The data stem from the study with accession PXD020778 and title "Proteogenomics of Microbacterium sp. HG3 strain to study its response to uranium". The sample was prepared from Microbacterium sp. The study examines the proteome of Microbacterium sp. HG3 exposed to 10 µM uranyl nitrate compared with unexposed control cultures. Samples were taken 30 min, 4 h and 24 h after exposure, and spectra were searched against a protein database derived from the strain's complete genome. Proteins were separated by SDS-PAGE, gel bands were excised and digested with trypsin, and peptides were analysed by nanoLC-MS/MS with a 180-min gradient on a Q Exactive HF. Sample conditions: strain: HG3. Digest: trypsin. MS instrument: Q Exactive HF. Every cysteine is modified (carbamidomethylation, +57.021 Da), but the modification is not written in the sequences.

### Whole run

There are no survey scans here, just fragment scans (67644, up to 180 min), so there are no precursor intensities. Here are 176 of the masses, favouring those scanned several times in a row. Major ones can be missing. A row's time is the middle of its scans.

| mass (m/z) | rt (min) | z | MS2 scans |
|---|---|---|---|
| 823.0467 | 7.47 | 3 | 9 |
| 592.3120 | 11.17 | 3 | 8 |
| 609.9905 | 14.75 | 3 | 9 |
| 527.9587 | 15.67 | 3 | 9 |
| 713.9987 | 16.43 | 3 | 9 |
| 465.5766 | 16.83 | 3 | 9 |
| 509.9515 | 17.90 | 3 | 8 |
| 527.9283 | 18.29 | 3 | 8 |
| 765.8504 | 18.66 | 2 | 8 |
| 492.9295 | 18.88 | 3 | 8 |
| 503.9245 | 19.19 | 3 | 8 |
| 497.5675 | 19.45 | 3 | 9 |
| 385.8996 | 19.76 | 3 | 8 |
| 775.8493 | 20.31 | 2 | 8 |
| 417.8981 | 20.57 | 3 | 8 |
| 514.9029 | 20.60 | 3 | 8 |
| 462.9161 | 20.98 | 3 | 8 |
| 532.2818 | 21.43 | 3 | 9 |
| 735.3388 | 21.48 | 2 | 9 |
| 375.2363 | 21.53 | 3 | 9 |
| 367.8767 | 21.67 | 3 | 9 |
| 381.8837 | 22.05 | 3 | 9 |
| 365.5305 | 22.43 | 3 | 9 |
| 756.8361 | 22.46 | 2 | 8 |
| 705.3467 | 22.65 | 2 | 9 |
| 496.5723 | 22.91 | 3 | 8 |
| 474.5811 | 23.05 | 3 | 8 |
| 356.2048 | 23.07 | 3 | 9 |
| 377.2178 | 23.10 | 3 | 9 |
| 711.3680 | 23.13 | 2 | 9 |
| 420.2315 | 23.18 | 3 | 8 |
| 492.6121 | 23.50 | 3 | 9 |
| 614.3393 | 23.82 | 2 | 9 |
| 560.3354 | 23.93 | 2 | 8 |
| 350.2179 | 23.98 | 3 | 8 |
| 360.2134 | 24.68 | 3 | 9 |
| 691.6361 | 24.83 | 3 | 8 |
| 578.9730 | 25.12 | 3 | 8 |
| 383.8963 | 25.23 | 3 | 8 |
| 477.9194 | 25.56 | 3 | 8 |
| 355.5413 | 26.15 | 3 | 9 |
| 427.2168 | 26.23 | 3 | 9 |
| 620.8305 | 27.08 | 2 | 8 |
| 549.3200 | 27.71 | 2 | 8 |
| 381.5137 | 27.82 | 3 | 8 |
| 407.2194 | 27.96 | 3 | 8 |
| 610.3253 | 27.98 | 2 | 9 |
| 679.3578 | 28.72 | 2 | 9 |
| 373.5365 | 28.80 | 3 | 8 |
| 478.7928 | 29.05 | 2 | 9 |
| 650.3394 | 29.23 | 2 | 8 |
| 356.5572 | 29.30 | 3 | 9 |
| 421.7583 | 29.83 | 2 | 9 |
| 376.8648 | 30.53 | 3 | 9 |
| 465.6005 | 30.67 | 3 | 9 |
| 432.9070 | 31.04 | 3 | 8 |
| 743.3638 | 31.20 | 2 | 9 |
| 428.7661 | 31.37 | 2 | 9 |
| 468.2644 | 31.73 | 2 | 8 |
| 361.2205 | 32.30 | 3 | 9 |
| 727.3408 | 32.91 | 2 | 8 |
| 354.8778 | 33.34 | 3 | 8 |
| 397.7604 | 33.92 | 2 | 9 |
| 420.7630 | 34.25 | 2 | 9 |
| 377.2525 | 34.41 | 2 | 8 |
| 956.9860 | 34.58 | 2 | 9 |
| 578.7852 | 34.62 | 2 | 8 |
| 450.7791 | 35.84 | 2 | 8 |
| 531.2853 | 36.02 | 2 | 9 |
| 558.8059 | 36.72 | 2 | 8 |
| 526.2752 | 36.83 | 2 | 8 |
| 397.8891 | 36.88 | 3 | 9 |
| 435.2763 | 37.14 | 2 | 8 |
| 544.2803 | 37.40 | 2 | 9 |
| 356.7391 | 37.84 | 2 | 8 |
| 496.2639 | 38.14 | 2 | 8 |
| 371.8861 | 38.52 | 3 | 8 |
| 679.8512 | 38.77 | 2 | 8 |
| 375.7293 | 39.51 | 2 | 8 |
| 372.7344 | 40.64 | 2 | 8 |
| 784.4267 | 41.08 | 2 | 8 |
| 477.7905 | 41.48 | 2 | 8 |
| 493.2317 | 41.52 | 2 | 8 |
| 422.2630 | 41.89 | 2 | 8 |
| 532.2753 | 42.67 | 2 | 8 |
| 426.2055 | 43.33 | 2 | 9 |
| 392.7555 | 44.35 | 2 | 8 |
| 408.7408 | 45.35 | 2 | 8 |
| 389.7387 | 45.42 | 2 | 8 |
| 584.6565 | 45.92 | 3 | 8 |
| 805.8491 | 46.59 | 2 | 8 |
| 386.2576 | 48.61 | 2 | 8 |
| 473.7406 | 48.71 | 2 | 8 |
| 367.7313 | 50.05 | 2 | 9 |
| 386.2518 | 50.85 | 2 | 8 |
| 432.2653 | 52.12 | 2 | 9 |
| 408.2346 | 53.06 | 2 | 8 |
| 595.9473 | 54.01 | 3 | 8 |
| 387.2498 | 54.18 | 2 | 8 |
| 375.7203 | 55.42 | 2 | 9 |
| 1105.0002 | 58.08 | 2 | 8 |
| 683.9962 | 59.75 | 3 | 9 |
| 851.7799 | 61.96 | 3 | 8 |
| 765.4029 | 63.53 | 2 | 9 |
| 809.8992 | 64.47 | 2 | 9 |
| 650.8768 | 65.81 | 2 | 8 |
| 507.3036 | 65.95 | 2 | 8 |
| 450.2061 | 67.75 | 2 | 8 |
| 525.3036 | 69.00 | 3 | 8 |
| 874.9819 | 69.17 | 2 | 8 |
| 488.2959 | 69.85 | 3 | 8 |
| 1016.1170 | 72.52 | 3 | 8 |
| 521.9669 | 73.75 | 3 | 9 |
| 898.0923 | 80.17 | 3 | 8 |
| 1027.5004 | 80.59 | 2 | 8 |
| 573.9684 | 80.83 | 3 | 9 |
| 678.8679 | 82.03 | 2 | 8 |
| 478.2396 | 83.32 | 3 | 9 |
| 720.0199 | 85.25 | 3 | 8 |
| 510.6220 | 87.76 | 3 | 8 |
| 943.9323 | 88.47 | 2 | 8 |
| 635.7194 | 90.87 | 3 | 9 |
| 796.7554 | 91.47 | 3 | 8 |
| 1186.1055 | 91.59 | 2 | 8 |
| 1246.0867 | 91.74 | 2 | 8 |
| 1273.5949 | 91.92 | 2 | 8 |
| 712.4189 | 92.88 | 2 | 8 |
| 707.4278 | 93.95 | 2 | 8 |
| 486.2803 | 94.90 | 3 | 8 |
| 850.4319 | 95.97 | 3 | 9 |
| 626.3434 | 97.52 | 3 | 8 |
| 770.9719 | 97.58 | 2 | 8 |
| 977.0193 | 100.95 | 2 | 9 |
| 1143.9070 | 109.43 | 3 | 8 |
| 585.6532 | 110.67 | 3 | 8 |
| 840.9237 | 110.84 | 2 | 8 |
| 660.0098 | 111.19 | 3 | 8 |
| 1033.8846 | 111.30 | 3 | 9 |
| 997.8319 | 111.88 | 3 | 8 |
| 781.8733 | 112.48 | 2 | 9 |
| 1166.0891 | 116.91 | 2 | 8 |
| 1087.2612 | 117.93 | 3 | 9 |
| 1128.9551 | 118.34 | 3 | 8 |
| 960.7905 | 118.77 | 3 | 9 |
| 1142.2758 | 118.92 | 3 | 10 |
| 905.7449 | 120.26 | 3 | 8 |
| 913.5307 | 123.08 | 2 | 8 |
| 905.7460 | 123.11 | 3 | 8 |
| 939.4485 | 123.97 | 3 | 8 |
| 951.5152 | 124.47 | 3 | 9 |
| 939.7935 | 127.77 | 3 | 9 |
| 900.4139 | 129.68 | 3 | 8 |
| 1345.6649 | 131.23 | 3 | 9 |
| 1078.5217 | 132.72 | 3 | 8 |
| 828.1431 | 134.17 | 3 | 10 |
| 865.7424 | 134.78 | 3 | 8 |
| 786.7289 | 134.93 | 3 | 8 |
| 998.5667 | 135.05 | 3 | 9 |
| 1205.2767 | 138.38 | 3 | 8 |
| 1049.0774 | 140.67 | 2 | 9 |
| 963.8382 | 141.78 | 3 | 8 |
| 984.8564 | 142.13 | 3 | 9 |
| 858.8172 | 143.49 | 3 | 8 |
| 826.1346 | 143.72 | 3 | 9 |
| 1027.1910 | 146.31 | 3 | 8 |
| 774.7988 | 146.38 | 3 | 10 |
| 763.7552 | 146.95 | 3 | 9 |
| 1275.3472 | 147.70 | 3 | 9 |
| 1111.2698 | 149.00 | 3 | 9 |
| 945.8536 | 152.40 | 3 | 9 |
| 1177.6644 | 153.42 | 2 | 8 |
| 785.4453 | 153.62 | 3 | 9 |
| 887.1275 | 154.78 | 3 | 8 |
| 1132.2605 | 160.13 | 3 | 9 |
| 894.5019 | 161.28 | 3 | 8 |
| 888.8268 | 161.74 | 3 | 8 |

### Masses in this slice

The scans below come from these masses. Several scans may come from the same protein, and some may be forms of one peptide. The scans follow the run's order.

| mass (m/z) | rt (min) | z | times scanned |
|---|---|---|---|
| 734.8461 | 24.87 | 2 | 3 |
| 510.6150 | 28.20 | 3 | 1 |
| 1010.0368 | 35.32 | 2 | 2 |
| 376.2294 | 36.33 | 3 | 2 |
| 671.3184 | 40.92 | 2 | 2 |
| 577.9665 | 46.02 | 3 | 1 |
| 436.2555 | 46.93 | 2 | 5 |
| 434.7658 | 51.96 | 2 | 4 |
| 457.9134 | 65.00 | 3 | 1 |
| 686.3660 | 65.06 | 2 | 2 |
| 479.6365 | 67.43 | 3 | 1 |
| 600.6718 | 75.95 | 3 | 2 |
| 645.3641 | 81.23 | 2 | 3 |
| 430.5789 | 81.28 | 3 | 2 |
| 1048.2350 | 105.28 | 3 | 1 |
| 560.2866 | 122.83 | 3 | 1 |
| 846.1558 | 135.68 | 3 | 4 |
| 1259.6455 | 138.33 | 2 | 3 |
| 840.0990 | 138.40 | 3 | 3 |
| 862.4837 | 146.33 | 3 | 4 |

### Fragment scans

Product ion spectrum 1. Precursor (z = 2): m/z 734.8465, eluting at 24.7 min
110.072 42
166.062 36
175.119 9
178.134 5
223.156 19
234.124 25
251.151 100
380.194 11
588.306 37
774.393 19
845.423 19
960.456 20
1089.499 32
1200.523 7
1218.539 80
Fragment annotation: y1 +R at 175.119, y6 at 588.306, y7 +W at 774.393, y8 +A at 845.423, y9 +D at 960.456, y10 +E at 1089.499, y11 +E at 1218.539, b2 +LH at 251.151, b3 +E at 380.194, y11-H2O at 1200.523, a2 at 223.156, imm. H at 110.072
Proposed peptide: LHEEDAWPTTGGR
Assignment confidence: 0.99
Other candidates: n/a

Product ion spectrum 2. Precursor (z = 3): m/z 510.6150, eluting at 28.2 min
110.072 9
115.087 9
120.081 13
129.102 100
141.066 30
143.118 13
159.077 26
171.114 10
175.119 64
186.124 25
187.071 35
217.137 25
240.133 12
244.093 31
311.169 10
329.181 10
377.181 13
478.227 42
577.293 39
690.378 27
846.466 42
Fragment annotation: y1 +R at 175.119, y3 +SD at 377.181, y4 +T at 478.227, y5 +V at 577.293, y6 +I at 690.378, y8 +GV at 846.466, b2 +AD at 187.071, b3 +G at 244.093, a2 at 159.077, internal GL-CO at 143.118, internal GL at 171.114, internal GK at 186.124
Proposed peptide: ADGLAAGKGVIVTSDR
Assignment confidence: 0.99
Other candidates: n/a

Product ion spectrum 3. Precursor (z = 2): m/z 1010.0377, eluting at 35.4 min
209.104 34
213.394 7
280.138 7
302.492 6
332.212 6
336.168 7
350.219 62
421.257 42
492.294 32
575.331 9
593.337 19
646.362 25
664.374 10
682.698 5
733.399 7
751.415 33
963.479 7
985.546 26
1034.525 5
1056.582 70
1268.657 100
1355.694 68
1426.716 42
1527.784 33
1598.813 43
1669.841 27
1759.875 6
Fragment annotation: y11 at 985.546, y12 +A at 1056.582, y14 +PD at 1268.657, y15 +S at 1355.694, y16 +A at 1426.716, y17 +T at 1527.784, y18 +A at 1598.813, y19 +A at 1669.841, b3 +LVH at 350.219, b4 +A at 421.257, b5 +A at 492.294, b6 +T at 593.337, b7 +A at 664.374, b8 +S at 751.415, b10 +PD at 963.479, b11 +A at 1034.525, b3-H2O at 332.212, b6-H2O at 575.331, b7-H2O at 646.362, b8-H2O at 733.399, internal HA at 209.104, internal HAA at 280.138
Proposed peptide: LVHAATASPDAPGGSLIATGGR
Assignment confidence: 0.45
Other candidates: IVHAATASPDAPGGSLIATGGR - 0.45
I/L variants: identical fragment masses.

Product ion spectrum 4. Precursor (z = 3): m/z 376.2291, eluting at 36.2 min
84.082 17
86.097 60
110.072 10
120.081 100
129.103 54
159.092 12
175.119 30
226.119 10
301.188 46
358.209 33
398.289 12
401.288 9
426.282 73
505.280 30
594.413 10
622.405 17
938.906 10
Fragment annotation: y3 +PGK at 301.188, y4 +G at 358.209, y5 +F at 505.280, b4 at 426.282, b6 +PV at 622.405, y1-H2O at 129.103, b2-NH3^2 at 120.081, a4 at 398.289, a6 at 594.413, imm. K-NH3 at 84.082, imm. L/I at 86.097
Proposed peptide: VRGIPVFGPGK
Assignment confidence: 0.90
Other candidates: n/a

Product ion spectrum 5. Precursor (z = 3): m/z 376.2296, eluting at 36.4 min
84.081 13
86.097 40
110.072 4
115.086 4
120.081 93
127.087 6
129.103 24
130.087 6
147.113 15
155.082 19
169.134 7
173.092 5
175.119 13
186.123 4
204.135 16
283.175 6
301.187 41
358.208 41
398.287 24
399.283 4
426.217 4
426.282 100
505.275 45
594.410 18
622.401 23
The same precursor as scan 4 and at about the same time. Recurring here: that scan's b4, b6, y3, y4 and y5.
Fragment annotation: y1 +K at 147.113, y2 +G at 204.135, y3 +P at 301.187, y4 +G at 358.208, y5 +F at 505.275, b4 at 426.282, b6 +PV at 622.401, y1-H2O at 129.103, y1-NH3 at 130.087, y2-H2O at 186.123, y3-H2O at 283.175, a4 at 398.287, a6 at 594.410, internal GP-CO at 127.087, internal GP at 155.082, imm. K-NH3 at 84.081, imm. L/I at 86.097, imm. F at 120.081
Proposed peptide: VRGIPVFGPGK
Assignment confidence: 0.99
Other candidates: n/a

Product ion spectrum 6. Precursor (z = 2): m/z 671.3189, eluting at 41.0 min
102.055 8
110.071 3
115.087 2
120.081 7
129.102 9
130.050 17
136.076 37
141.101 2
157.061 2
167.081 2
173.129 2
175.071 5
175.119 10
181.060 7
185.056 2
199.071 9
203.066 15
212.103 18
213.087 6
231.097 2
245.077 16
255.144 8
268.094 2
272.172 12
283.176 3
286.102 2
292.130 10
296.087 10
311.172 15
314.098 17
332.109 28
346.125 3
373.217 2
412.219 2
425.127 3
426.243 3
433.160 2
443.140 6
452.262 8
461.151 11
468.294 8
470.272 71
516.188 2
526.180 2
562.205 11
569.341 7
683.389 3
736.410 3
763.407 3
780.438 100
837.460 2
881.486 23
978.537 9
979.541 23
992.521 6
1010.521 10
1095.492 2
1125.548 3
Fragment annotation: y1 +R at 175.119, y2 +P at 272.172, y3 +T at 373.217, y4 +P at 470.272, y5 +V at 569.341, y6 +N at 683.389, y7 +P at 780.438, y8 +T at 881.486, y9 +E at 1010.521, y10 +D at 1125.548, b1 +[Acetyl]-S at 130.050, b3 +SD at 332.109, b4 +E at 461.151, b5 +T at 562.205, y2-NH3 at 255.144, y4-H2O at 452.262, y7-NH3 at 763.407, y9-H2O at 992.521, b2-H2O at 199.071, b3-H2O at 314.098, b4-H2O at 443.140, a1 at 102.055, a4 at 433.160, internal SD-CO at 175.071, internal SD-H2O at 185.056, internal SD at 203.066, internal PN at 212.103, internal ET-H2O at 213.087, internal ET at 231.097, internal DE at 245.077, internal PNV at 311.172, internal DET at 346.125, internal TPNV at 412.219
Proposed peptide: [Acetyl]-SSDETPNVPTPR
Assignment confidence: 0.99
Other candidates: n/a

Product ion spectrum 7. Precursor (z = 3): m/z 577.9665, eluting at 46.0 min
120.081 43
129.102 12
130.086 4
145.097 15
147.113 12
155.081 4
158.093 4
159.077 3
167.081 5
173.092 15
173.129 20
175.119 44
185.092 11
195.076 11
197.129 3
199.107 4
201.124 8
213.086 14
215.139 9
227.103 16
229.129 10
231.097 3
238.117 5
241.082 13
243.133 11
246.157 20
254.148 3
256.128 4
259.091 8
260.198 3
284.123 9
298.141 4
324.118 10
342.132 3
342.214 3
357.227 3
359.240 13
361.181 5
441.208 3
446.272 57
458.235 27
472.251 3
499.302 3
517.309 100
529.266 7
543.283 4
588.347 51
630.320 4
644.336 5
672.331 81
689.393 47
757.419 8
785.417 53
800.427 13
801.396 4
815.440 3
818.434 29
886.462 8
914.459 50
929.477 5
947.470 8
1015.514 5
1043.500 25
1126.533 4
Fragment annotation: y1 +R at 175.119, y2 +A at 246.157, y3 +I at 359.240, y4 +S at 446.272, y5 +A at 517.309, y6 +A at 588.347, y7 +T at 689.393, y8 +E at 818.434, y9 +E at 947.470, b2 +TV at 201.124, b3 +R at 357.227, b4 +D at 472.251, b5 +A at 543.283, b6 +E at 672.331, b7 +L at 785.417, b8 +E at 914.459, b9 +E at 1043.500, y1-NH3 at 158.093, y2-NH3 at 229.129, y3-NH3 at 342.214, y5-H2O at 499.302, y8-H2O at 800.427, y9-H2O at 929.477, b10-H2O at 1126.533, a2 at 173.129, a6 at 644.336, a7 at 757.419, a8 at 886.462, internal TA-CO at 145.097, internal TA-H2O at 155.081, internal AS at 159.077, internal TA at 173.092, internal ET-H2O at 213.086, internal EL-CO at 215.139, internal ET at 231.097, internal EE-H2O at 241.082, internal EL at 243.133, internal EE at 259.091
Proposed peptide: TVRDAELEETAASIAR
Assignment confidence: 0.99
Other candidates: n/a

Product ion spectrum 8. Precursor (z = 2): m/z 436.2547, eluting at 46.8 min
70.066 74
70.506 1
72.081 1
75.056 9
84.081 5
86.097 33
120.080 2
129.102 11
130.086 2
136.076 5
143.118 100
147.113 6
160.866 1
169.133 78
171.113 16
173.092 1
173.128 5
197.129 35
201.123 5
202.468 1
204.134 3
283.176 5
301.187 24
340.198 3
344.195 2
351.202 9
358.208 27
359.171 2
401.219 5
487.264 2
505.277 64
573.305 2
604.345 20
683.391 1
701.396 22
Relative to scan 4, the neutral mass is about 255.17 Da lighter. The peaks in common include that scan's y3, y4 and y5. Moved by the same mass: that scan's b4 to 171.113 (b2 here).
Fragment annotation: y1 +K at 147.113, y2 +G at 204.134, y3 +P at 301.187, y4 +G at 358.208, y5 +F at 505.277, y6 +V at 604.345, y7 +P at 701.396, y7^2 at 351.202, b2 +GI at 171.113, y1-H2O at 129.102, y1-NH3 at 130.086, y3-H2O at 283.176, y4-H2O at 340.198, a2 at 143.118, internal PV-CO at 169.133, internal PV at 197.129, internal PVF at 344.195, internal FGPG at 359.171, internal PVFG at 401.219, imm. P at 70.066, imm. V at 72.081, imm. K-NH3 at 84.081, imm. L/I at 86.097, imm. F at 120.080
Proposed peptide: GIPVFGPGK
Assignment confidence: 0.99
Other candidates: n/a

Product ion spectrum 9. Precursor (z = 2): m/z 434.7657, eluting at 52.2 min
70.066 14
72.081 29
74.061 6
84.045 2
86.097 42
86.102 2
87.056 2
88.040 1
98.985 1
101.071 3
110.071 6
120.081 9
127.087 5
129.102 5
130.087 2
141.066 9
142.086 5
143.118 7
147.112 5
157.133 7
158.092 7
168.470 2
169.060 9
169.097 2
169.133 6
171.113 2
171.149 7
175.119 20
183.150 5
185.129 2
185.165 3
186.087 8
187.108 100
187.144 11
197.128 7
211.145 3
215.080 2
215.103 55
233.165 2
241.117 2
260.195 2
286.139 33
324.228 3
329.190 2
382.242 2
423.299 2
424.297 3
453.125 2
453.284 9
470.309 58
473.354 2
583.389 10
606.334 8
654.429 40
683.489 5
Fragment annotation: y1 +R at 175.119, y4 +PVV at 470.309, y5 +L at 583.389, y6 +A at 654.429, b2 +DV at 215.103, b3 +A at 286.139, y1-NH3 at 158.092, y4-NH3 at 453.284, a1 at 88.040, a2 at 187.108, internal VA-CO at 143.118, internal AL-CO at 157.133, internal PV-CO at 169.133, internal VA at 171.113, internal LP-CO at 183.150, internal AL at 185.129, internal PV at 197.128, internal LP at 211.145, imm. P at 70.066, imm. V at 72.081, imm. L/I at 86.097
Proposed peptide: DVALPVVR
Assignment confidence: 0.98
Other candidates: n/a

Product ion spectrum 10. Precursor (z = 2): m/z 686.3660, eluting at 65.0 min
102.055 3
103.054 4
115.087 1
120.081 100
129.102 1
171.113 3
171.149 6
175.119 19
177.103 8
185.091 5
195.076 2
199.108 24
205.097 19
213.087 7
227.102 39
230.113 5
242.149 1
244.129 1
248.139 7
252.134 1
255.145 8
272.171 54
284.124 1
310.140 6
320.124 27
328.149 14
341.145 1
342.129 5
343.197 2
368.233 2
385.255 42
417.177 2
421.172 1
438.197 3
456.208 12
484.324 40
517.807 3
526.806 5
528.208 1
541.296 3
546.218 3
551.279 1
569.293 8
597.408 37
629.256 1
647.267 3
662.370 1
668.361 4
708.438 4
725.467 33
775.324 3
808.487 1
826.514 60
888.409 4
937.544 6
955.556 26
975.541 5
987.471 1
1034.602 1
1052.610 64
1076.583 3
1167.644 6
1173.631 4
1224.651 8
Fragment annotation: y1 +R at 175.119, y2 +P at 272.171, y3 +L at 385.255, y4 +V at 484.324, y5 +I at 597.408, y6 +Q at 725.467, y7 +T at 826.514, y8 +E at 955.556, y9 +P at 1052.610, y9^2 at 526.806, y10 +D at 1167.644, y11 +G at 1224.651, b2 +FG at 205.097, b3 +D at 320.124, b4 +P at 417.177, b5 +E at 546.218, b6 +T at 647.267, b7 +Q at 775.324, b8 +I at 888.409, b9 +V at 987.471, y2-NH3 at 255.145, y3-NH3 at 368.233, y6-NH3 at 708.438, y8-H2O at 937.544, y9-H2O at 1034.602, y9-H2O^2 at 517.807, b5-H2O at 528.208, b6-H2O at 629.256, a2 at 177.103, internal DP-CO at 185.091, internal PE-CO at 199.108, internal DP at 213.087, internal PE at 227.102, internal TQ at 230.113, internal QI at 242.149, internal PET-H2O at 310.140, internal PET at 328.149, internal DPE at 342.129, internal TQI at 343.197, internal PETQ at 456.208, internal PETQI at 569.293, internal PETQIV at 668.361, imm. E at 102.055, imm. F at 120.081
Proposed peptide: FGDPETQIVLPR
Assignment confidence: 0.99
Other candidates: n/a
Probably mixed in: VVPTAELLTEATK (2+, m/z 686.39): y6 at 662.370, y9 at 975.541, y10 at 1076.583, y11 at 1173.631

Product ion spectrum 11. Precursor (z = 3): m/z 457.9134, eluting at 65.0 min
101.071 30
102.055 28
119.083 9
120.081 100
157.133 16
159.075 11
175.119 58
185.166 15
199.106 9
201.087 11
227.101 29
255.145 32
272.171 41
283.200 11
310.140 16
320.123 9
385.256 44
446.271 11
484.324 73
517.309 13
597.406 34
Same neutral mass as scan 10, at another charge and at about the same time. The peaks in common include that scan's b3, y1, y2, y3, y4 and y5.
Fragment annotation: y1 +R at 175.119, y2 +P at 272.171, y3 +L at 385.256, y4 +V at 484.324, y5 +I at 597.406, b3 +FGD at 320.123, y2-NH3 at 255.145, internal PE-CO at 199.106, internal PE at 227.101, imm. Q at 101.071, imm. E at 102.055, imm. F at 120.081
Proposed peptide: FGDPETQIVLPR
Assignment confidence: 0.99
Other candidates: n/a

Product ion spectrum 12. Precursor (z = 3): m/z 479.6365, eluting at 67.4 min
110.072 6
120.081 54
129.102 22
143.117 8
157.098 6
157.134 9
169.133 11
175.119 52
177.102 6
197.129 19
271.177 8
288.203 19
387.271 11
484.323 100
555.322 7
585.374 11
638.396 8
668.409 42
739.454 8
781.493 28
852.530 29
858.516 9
Fragment annotation: y1 +R at 175.119, y2 +L at 288.203, y3 +V at 387.271, y4 +P at 484.323, y5 +T at 585.374, b6 at 668.409, b7 +L at 781.493, b8 +A at 852.530, y2-NH3 at 271.177, y6-H2O at 638.396, a2 at 143.117, internal GV-CO at 129.102, internal GV at 157.098, internal PV-CO at 169.133, internal PV at 197.129
Proposed peptide: LGVRLELATPVLR
Assignment confidence: 0.99
Other candidates: n/a

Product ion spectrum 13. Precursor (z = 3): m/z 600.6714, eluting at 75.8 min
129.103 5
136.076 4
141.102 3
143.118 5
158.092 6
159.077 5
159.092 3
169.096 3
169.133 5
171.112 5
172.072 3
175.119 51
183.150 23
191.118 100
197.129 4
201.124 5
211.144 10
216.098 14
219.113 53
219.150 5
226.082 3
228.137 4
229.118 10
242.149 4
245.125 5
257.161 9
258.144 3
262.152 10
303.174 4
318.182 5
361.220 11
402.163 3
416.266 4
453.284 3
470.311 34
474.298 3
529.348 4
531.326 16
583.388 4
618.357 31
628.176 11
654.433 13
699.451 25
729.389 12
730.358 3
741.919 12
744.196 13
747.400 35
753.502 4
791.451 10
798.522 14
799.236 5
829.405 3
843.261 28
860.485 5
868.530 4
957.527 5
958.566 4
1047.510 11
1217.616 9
Against scan 9, this peptide measures about 931.48 Da heavier. Shared peaks include scan 9's y1, y4, y5 and y6. Moved by the same mass: scan 9's b3 to 1217.616 (b11 here).
Fragment annotation: y1 +R at 175.119, y4 +PVV at 470.311, y5 +L at 583.388, y6 +A at 654.433, y7 +V at 753.502, y8 +D at 868.530, y13^2 at 741.919, y14^2 +V at 791.451, b2 +AF at 219.113, b3 +V at 318.182, b9 at 1047.510, b11 +VA at 1217.616, y1-NH3 at 158.092, y2-NH3 at 257.161, y4-NH3 at 453.284, a2 at 191.118, internal VA-CO at 143.118, internal PV-CO at 169.133, internal VA at 171.112, internal LP-CO at 183.150, internal PV at 197.129, internal VT at 201.124, internal LP at 211.144, internal VE at 229.118
Proposed peptide: AFVEEVTRDVALPVVR
Assignment confidence: 0.99
Other candidates: n/a

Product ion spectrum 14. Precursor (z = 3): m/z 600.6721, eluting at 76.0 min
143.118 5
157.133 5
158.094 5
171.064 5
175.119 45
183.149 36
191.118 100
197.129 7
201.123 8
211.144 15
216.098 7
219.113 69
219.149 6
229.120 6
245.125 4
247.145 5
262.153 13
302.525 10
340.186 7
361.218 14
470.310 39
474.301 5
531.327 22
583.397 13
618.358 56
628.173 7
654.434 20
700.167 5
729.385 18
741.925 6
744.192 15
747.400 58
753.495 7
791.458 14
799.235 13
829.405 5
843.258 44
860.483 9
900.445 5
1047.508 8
Same precursor as scan 13 and at about the same time. Shared peaks include scan 13's b9, y1, y4, y5, y6, y7, y13^2 and y14^2.
Fragment annotation: y1 +R at 175.119, y4 +PVV at 470.310, y5 +L at 583.397, y6 +A at 654.434, y7 +V at 753.495, y13^2 at 741.925, y14^2 +V at 791.458, b2 +AF at 219.113, b9 at 1047.508, y1-NH3 at 158.094, a2 at 191.118, internal LP-CO at 183.149, internal PV at 197.129, internal VT at 201.123, internal LP at 211.144, internal FV-CO at 219.149, internal VE at 229.120, internal FV at 247.145
Proposed peptide: AFVEEVTRDVALPVVR
Assignment confidence: 0.90
Other candidates: n/a

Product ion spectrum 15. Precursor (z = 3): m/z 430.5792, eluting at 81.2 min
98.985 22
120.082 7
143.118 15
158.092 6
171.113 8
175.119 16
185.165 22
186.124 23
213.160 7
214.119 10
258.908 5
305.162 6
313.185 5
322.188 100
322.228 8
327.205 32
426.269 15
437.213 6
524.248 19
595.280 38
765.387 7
Fragment annotation: y1 +R at 175.119, y2 +F at 322.188, y3 +D at 437.213, y4 +S at 524.248, y5 +A at 595.280, y7 +AV at 765.387, b2 +VL at 213.160, b3 +N at 327.205, b4 +V at 426.269, y1-NH3 at 158.092, y2-NH3 at 305.162, a2 at 185.165, internal VA-CO at 143.118, internal VA at 171.113, internal NV-CO at 186.124, internal NV at 214.119, internal NVV at 313.185, imm. F at 120.082
Proposed peptide: VLNVVAVASDFR
Assignment confidence: 0.99
Other candidates: n/a

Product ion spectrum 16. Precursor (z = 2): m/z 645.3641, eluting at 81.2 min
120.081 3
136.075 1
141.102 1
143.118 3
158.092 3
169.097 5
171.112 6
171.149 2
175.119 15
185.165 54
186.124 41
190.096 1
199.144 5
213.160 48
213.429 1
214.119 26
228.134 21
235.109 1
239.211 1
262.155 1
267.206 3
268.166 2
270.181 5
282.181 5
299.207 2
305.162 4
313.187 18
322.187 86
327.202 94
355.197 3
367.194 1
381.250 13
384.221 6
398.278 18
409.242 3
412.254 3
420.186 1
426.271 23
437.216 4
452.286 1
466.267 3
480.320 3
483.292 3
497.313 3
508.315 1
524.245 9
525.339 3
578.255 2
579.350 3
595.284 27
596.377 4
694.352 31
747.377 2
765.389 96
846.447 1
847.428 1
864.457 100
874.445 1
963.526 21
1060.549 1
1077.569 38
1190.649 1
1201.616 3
The same neutral mass as scan 15, at another charge and at about the same time. Shared peaks include that scan's b3, b4, y1, y2, y3, y4, y5 and y7.
Fragment annotation: y1 +R at 175.119, y2 +F at 322.187, y3 +D at 437.216, y4 +S at 524.245, y5 +A at 595.284, y6 +V at 694.352, y7 +A at 765.389, y8 +V at 864.457, y9 +V at 963.526, y10 +N at 1077.569, y11 +L at 1190.649, b2 +VL at 213.160, b3 +N at 327.202, b4 +V at 426.271, b5 +V at 525.339, b6 +A at 596.377, y1-NH3 at 158.092, y2-NH3 at 305.162, y3-NH3 at 420.186, y5-NH3 at 578.255, y7-H2O at 747.377, y8-H2O at 846.447, y8-NH3 at 847.428, y10-NH3 at 1060.549, b4-NH3 at 409.242, b5-NH3 at 508.315, b6-NH3 at 579.350, a2 at 185.165, a3 at 299.207, a4 at 398.278, internal VA-CO at 143.118, internal VA at 171.112, internal VV-CO at 171.149, internal NV-CO at 186.124, internal VV at 199.144, internal NV at 214.119, internal LN at 228.134, internal VVA at 270.181, internal NVV at 313.187, internal NVVA at 384.221, imm. F at 120.081
Proposed peptide: VLNVVAVASDFR
Assignment confidence: 0.99
Other candidates: n/a

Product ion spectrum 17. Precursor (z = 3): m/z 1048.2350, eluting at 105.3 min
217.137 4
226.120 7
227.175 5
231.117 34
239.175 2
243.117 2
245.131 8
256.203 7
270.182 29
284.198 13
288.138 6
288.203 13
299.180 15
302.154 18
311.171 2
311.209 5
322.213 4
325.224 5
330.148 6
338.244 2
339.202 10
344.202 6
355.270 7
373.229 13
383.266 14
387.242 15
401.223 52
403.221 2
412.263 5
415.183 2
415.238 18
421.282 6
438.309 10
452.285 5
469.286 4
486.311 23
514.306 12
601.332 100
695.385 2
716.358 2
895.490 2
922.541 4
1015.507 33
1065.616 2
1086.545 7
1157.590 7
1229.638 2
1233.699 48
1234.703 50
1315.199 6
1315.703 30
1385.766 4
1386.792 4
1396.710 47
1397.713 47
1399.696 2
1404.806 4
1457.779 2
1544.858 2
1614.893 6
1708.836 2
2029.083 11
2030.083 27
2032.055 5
Fragment annotation: y2 +LR at 288.203, y5 +PSE at 601.332, y6 +D at 716.358, y9 +PTT at 1015.507, y10 +A at 1086.545, y11 +A at 1157.590, y14 +PAA at 1396.710, y27^2 at 1315.199, b2 +VM at 231.117, b3 +L at 344.202, b4 +G at 401.223, b5 +I at 514.306, a4 at 373.229, a5 at 486.311, internal PAG at 226.120, internal LGI at 284.198, internal MLG at 302.154, internal PAAA at 311.171, internal GIPA at 339.202, internal PTTD at 415.183, internal MLGI at 415.238, internal PAGLL at 452.285, y14 M+1 at 1397.713
Proposed peptide: VMLGIPAGLLSGLGRPVDPAAAAPTTDPSELR
Assignment confidence: 0.90
Other candidates: n/a

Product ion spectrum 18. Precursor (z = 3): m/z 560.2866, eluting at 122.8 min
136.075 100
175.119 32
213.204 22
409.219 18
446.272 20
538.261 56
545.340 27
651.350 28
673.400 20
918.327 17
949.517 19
Fragment annotation: y1 +R at 175.119, y3 +AY at 409.219, y4 +E at 538.261, y5 +I at 651.350, y8 +ANL at 949.517, imm. Y at 136.075
Proposed peptide: AAMDELVANLIEAYR
Assignment confidence: 0.90
Other candidates: n/a

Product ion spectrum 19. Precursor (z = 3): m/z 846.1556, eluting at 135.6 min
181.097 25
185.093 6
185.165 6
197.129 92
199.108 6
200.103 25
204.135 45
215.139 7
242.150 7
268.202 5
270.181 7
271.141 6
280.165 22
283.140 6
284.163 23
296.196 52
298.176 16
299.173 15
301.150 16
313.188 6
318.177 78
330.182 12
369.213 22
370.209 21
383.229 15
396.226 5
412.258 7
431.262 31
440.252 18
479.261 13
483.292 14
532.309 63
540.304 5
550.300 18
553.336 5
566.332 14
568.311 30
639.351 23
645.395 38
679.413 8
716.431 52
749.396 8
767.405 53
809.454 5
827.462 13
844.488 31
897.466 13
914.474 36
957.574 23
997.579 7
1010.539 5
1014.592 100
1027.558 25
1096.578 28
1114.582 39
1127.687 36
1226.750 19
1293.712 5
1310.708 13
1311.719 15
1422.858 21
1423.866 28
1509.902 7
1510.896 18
Fragment annotation: -
Proposed peptide: not identified

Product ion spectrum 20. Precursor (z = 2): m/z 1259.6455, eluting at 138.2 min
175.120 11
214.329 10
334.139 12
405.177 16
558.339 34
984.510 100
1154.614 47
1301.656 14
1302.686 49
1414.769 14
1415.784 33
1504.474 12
Fragment annotation: y1 +R at 175.120, y6 at 558.339, y10 at 984.510, y12 +GI at 1154.614, y14 +LF at 1414.769, b3 +AFD at 334.139, b4 +A at 405.177
Proposed peptide: AFDALVDSADVLFGIPDVDAGALAR
Assignment confidence: 0.90
Other candidates: n/a

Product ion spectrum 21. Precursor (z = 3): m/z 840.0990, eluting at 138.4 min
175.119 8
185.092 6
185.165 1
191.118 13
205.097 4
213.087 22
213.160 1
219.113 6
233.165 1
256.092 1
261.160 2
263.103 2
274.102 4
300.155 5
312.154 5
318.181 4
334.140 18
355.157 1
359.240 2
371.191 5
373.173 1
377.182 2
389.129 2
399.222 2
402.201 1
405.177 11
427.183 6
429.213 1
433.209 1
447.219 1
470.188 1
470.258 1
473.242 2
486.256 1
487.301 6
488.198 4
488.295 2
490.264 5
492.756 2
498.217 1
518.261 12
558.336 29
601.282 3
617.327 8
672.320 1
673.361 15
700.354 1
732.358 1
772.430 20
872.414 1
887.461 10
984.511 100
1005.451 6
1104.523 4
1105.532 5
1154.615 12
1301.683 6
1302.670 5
Same neutral mass as scan 20, at another charge and at about the same time. The peaks in common include that scan's b3, b4, y1, y6, y10 and y12.
Fragment annotation: y1 +R at 175.119, y3 +LA at 359.240, y5 +GA at 487.301, y6 +A at 558.336, y7 +D at 673.361, y8 +V at 772.430, y9 +D at 887.461, y10 +P at 984.511, y10^2 at 492.756, y12 +GI at 1154.615, y13 +F at 1301.683, b2 +AF at 219.113, b3 +D at 334.140, b4 +A at 405.177, b5 +L at 518.261, b6 +V at 617.327, b7 +D at 732.358, b10 +SAD at 1005.451, b11 +V at 1104.523, b9-H2O at 872.414, a2 at 191.118, a4 at 377.182, a5 at 490.264, internal PD-CO at 185.092, internal LV-CO at 185.165, internal FG at 205.097, internal PD at 213.087, internal LV at 213.160, internal LF-CO at 233.165, internal DSA-H2O at 256.092, internal LF at 261.160, internal FD at 263.103, internal DSA at 274.102, internal DAL at 300.155, internal PDV at 312.154, internal LFG at 318.181, internal VDSA at 373.173, internal DSAD at 389.129, internal DALV at 399.222, internal PDVD at 427.183, internal PDVDA at 498.217, b11 M+1 at 1105.532
Proposed peptide: AFDALVDSADVLFGIPDVDAGALAR
Assignment confidence: 0.99
Other candidates: n/a

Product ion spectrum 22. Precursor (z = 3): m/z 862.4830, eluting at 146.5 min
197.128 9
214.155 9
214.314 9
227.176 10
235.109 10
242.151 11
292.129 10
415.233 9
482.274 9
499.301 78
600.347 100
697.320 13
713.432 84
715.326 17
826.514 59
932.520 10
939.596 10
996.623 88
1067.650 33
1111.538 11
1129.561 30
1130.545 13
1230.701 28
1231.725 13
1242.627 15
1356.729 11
Fragment annotation: y5 at 499.301, y6 +T at 600.347, y7 +L at 713.432, y8 +I at 826.514, y9 +L at 939.596, y10 +G at 996.623, y11 +A at 1067.650, y12 +Y at 1230.701, b2 +QL at 242.151, b7 at 715.326, b11 at 1129.561, b12 +L at 1242.627, y5-NH3 at 482.274, b7-H2O at 697.320, b11-H2O at 1111.538, a2 at 214.155, internal LL at 227.176, internal YA at 235.109, internal YAG at 292.129, internal PFIG at 415.233
Proposed peptide: QLDAEGTPFIGLLYAGLILTPAGVR
Assignment confidence: 0.99
Other candidates: n/a

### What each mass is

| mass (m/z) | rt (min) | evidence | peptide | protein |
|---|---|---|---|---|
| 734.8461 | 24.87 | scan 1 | LHEEDAWPTTGGR | - |
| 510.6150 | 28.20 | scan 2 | ADGLAAGKGVIVTSDR | purD |
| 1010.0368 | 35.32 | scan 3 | LVHAATASPDAPGGSLIATGGR (I or L uncertain) | purD |
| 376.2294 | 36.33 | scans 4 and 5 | VRGIPVFGPGK | purD |
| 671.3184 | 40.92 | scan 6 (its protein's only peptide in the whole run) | [Acetyl]-SSDETPNVPTPR | Thioredoxin-like fold domain-containing protein (A0A4Y4B1L0) (rests on one peptide) |
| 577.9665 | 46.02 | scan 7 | TVRDAELEETAASIAR | - |
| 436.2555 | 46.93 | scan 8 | GIPVFGPGK | purD |
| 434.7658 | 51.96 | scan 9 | DVALPVVR | purD |
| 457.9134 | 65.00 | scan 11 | FGDPETQIVLPR | purD |
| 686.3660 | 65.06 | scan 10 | FGDPETQIVLPR | purD |
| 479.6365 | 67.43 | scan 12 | LGVRLELATPVLR | Aminopeptidase P family protein (A0AAD3X220) |
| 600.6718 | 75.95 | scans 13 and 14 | AFVEEVTRDVALPVVR | purD |
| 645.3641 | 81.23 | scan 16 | VLNVVAVASDFR | purD |
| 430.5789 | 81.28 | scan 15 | VLNVVAVASDFR | purD |
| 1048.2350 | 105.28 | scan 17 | VMLGIPAGLLSGLGRPVDPAAAAPTTDPSELR | - |
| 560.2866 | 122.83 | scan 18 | AAMDELVANLIEAYR | - |
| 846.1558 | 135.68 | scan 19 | unlabelled | - |
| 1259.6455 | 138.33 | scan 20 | AFDALVDSADVLFGIPDVDAGALAR | - |
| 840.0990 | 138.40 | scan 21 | AFDALVDSADVLFGIPDVDAGALAR | - |
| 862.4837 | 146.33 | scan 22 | QLDAEGTPFIGLLYAGLILTPAGVR | purD |

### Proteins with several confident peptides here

- Scans 2, 3, 4, 5, 8, 9, 10, 11, 13, 14, 15, 16 and 22: 9 peptides of Phosphoribosylamine--glycine ligase (purD, A0A4Y4B4H3, Microbacterium maritypicum). These scans cover residues 84-94, 144-159, 239-279, 287-298 and 362-395 of its 425 residues.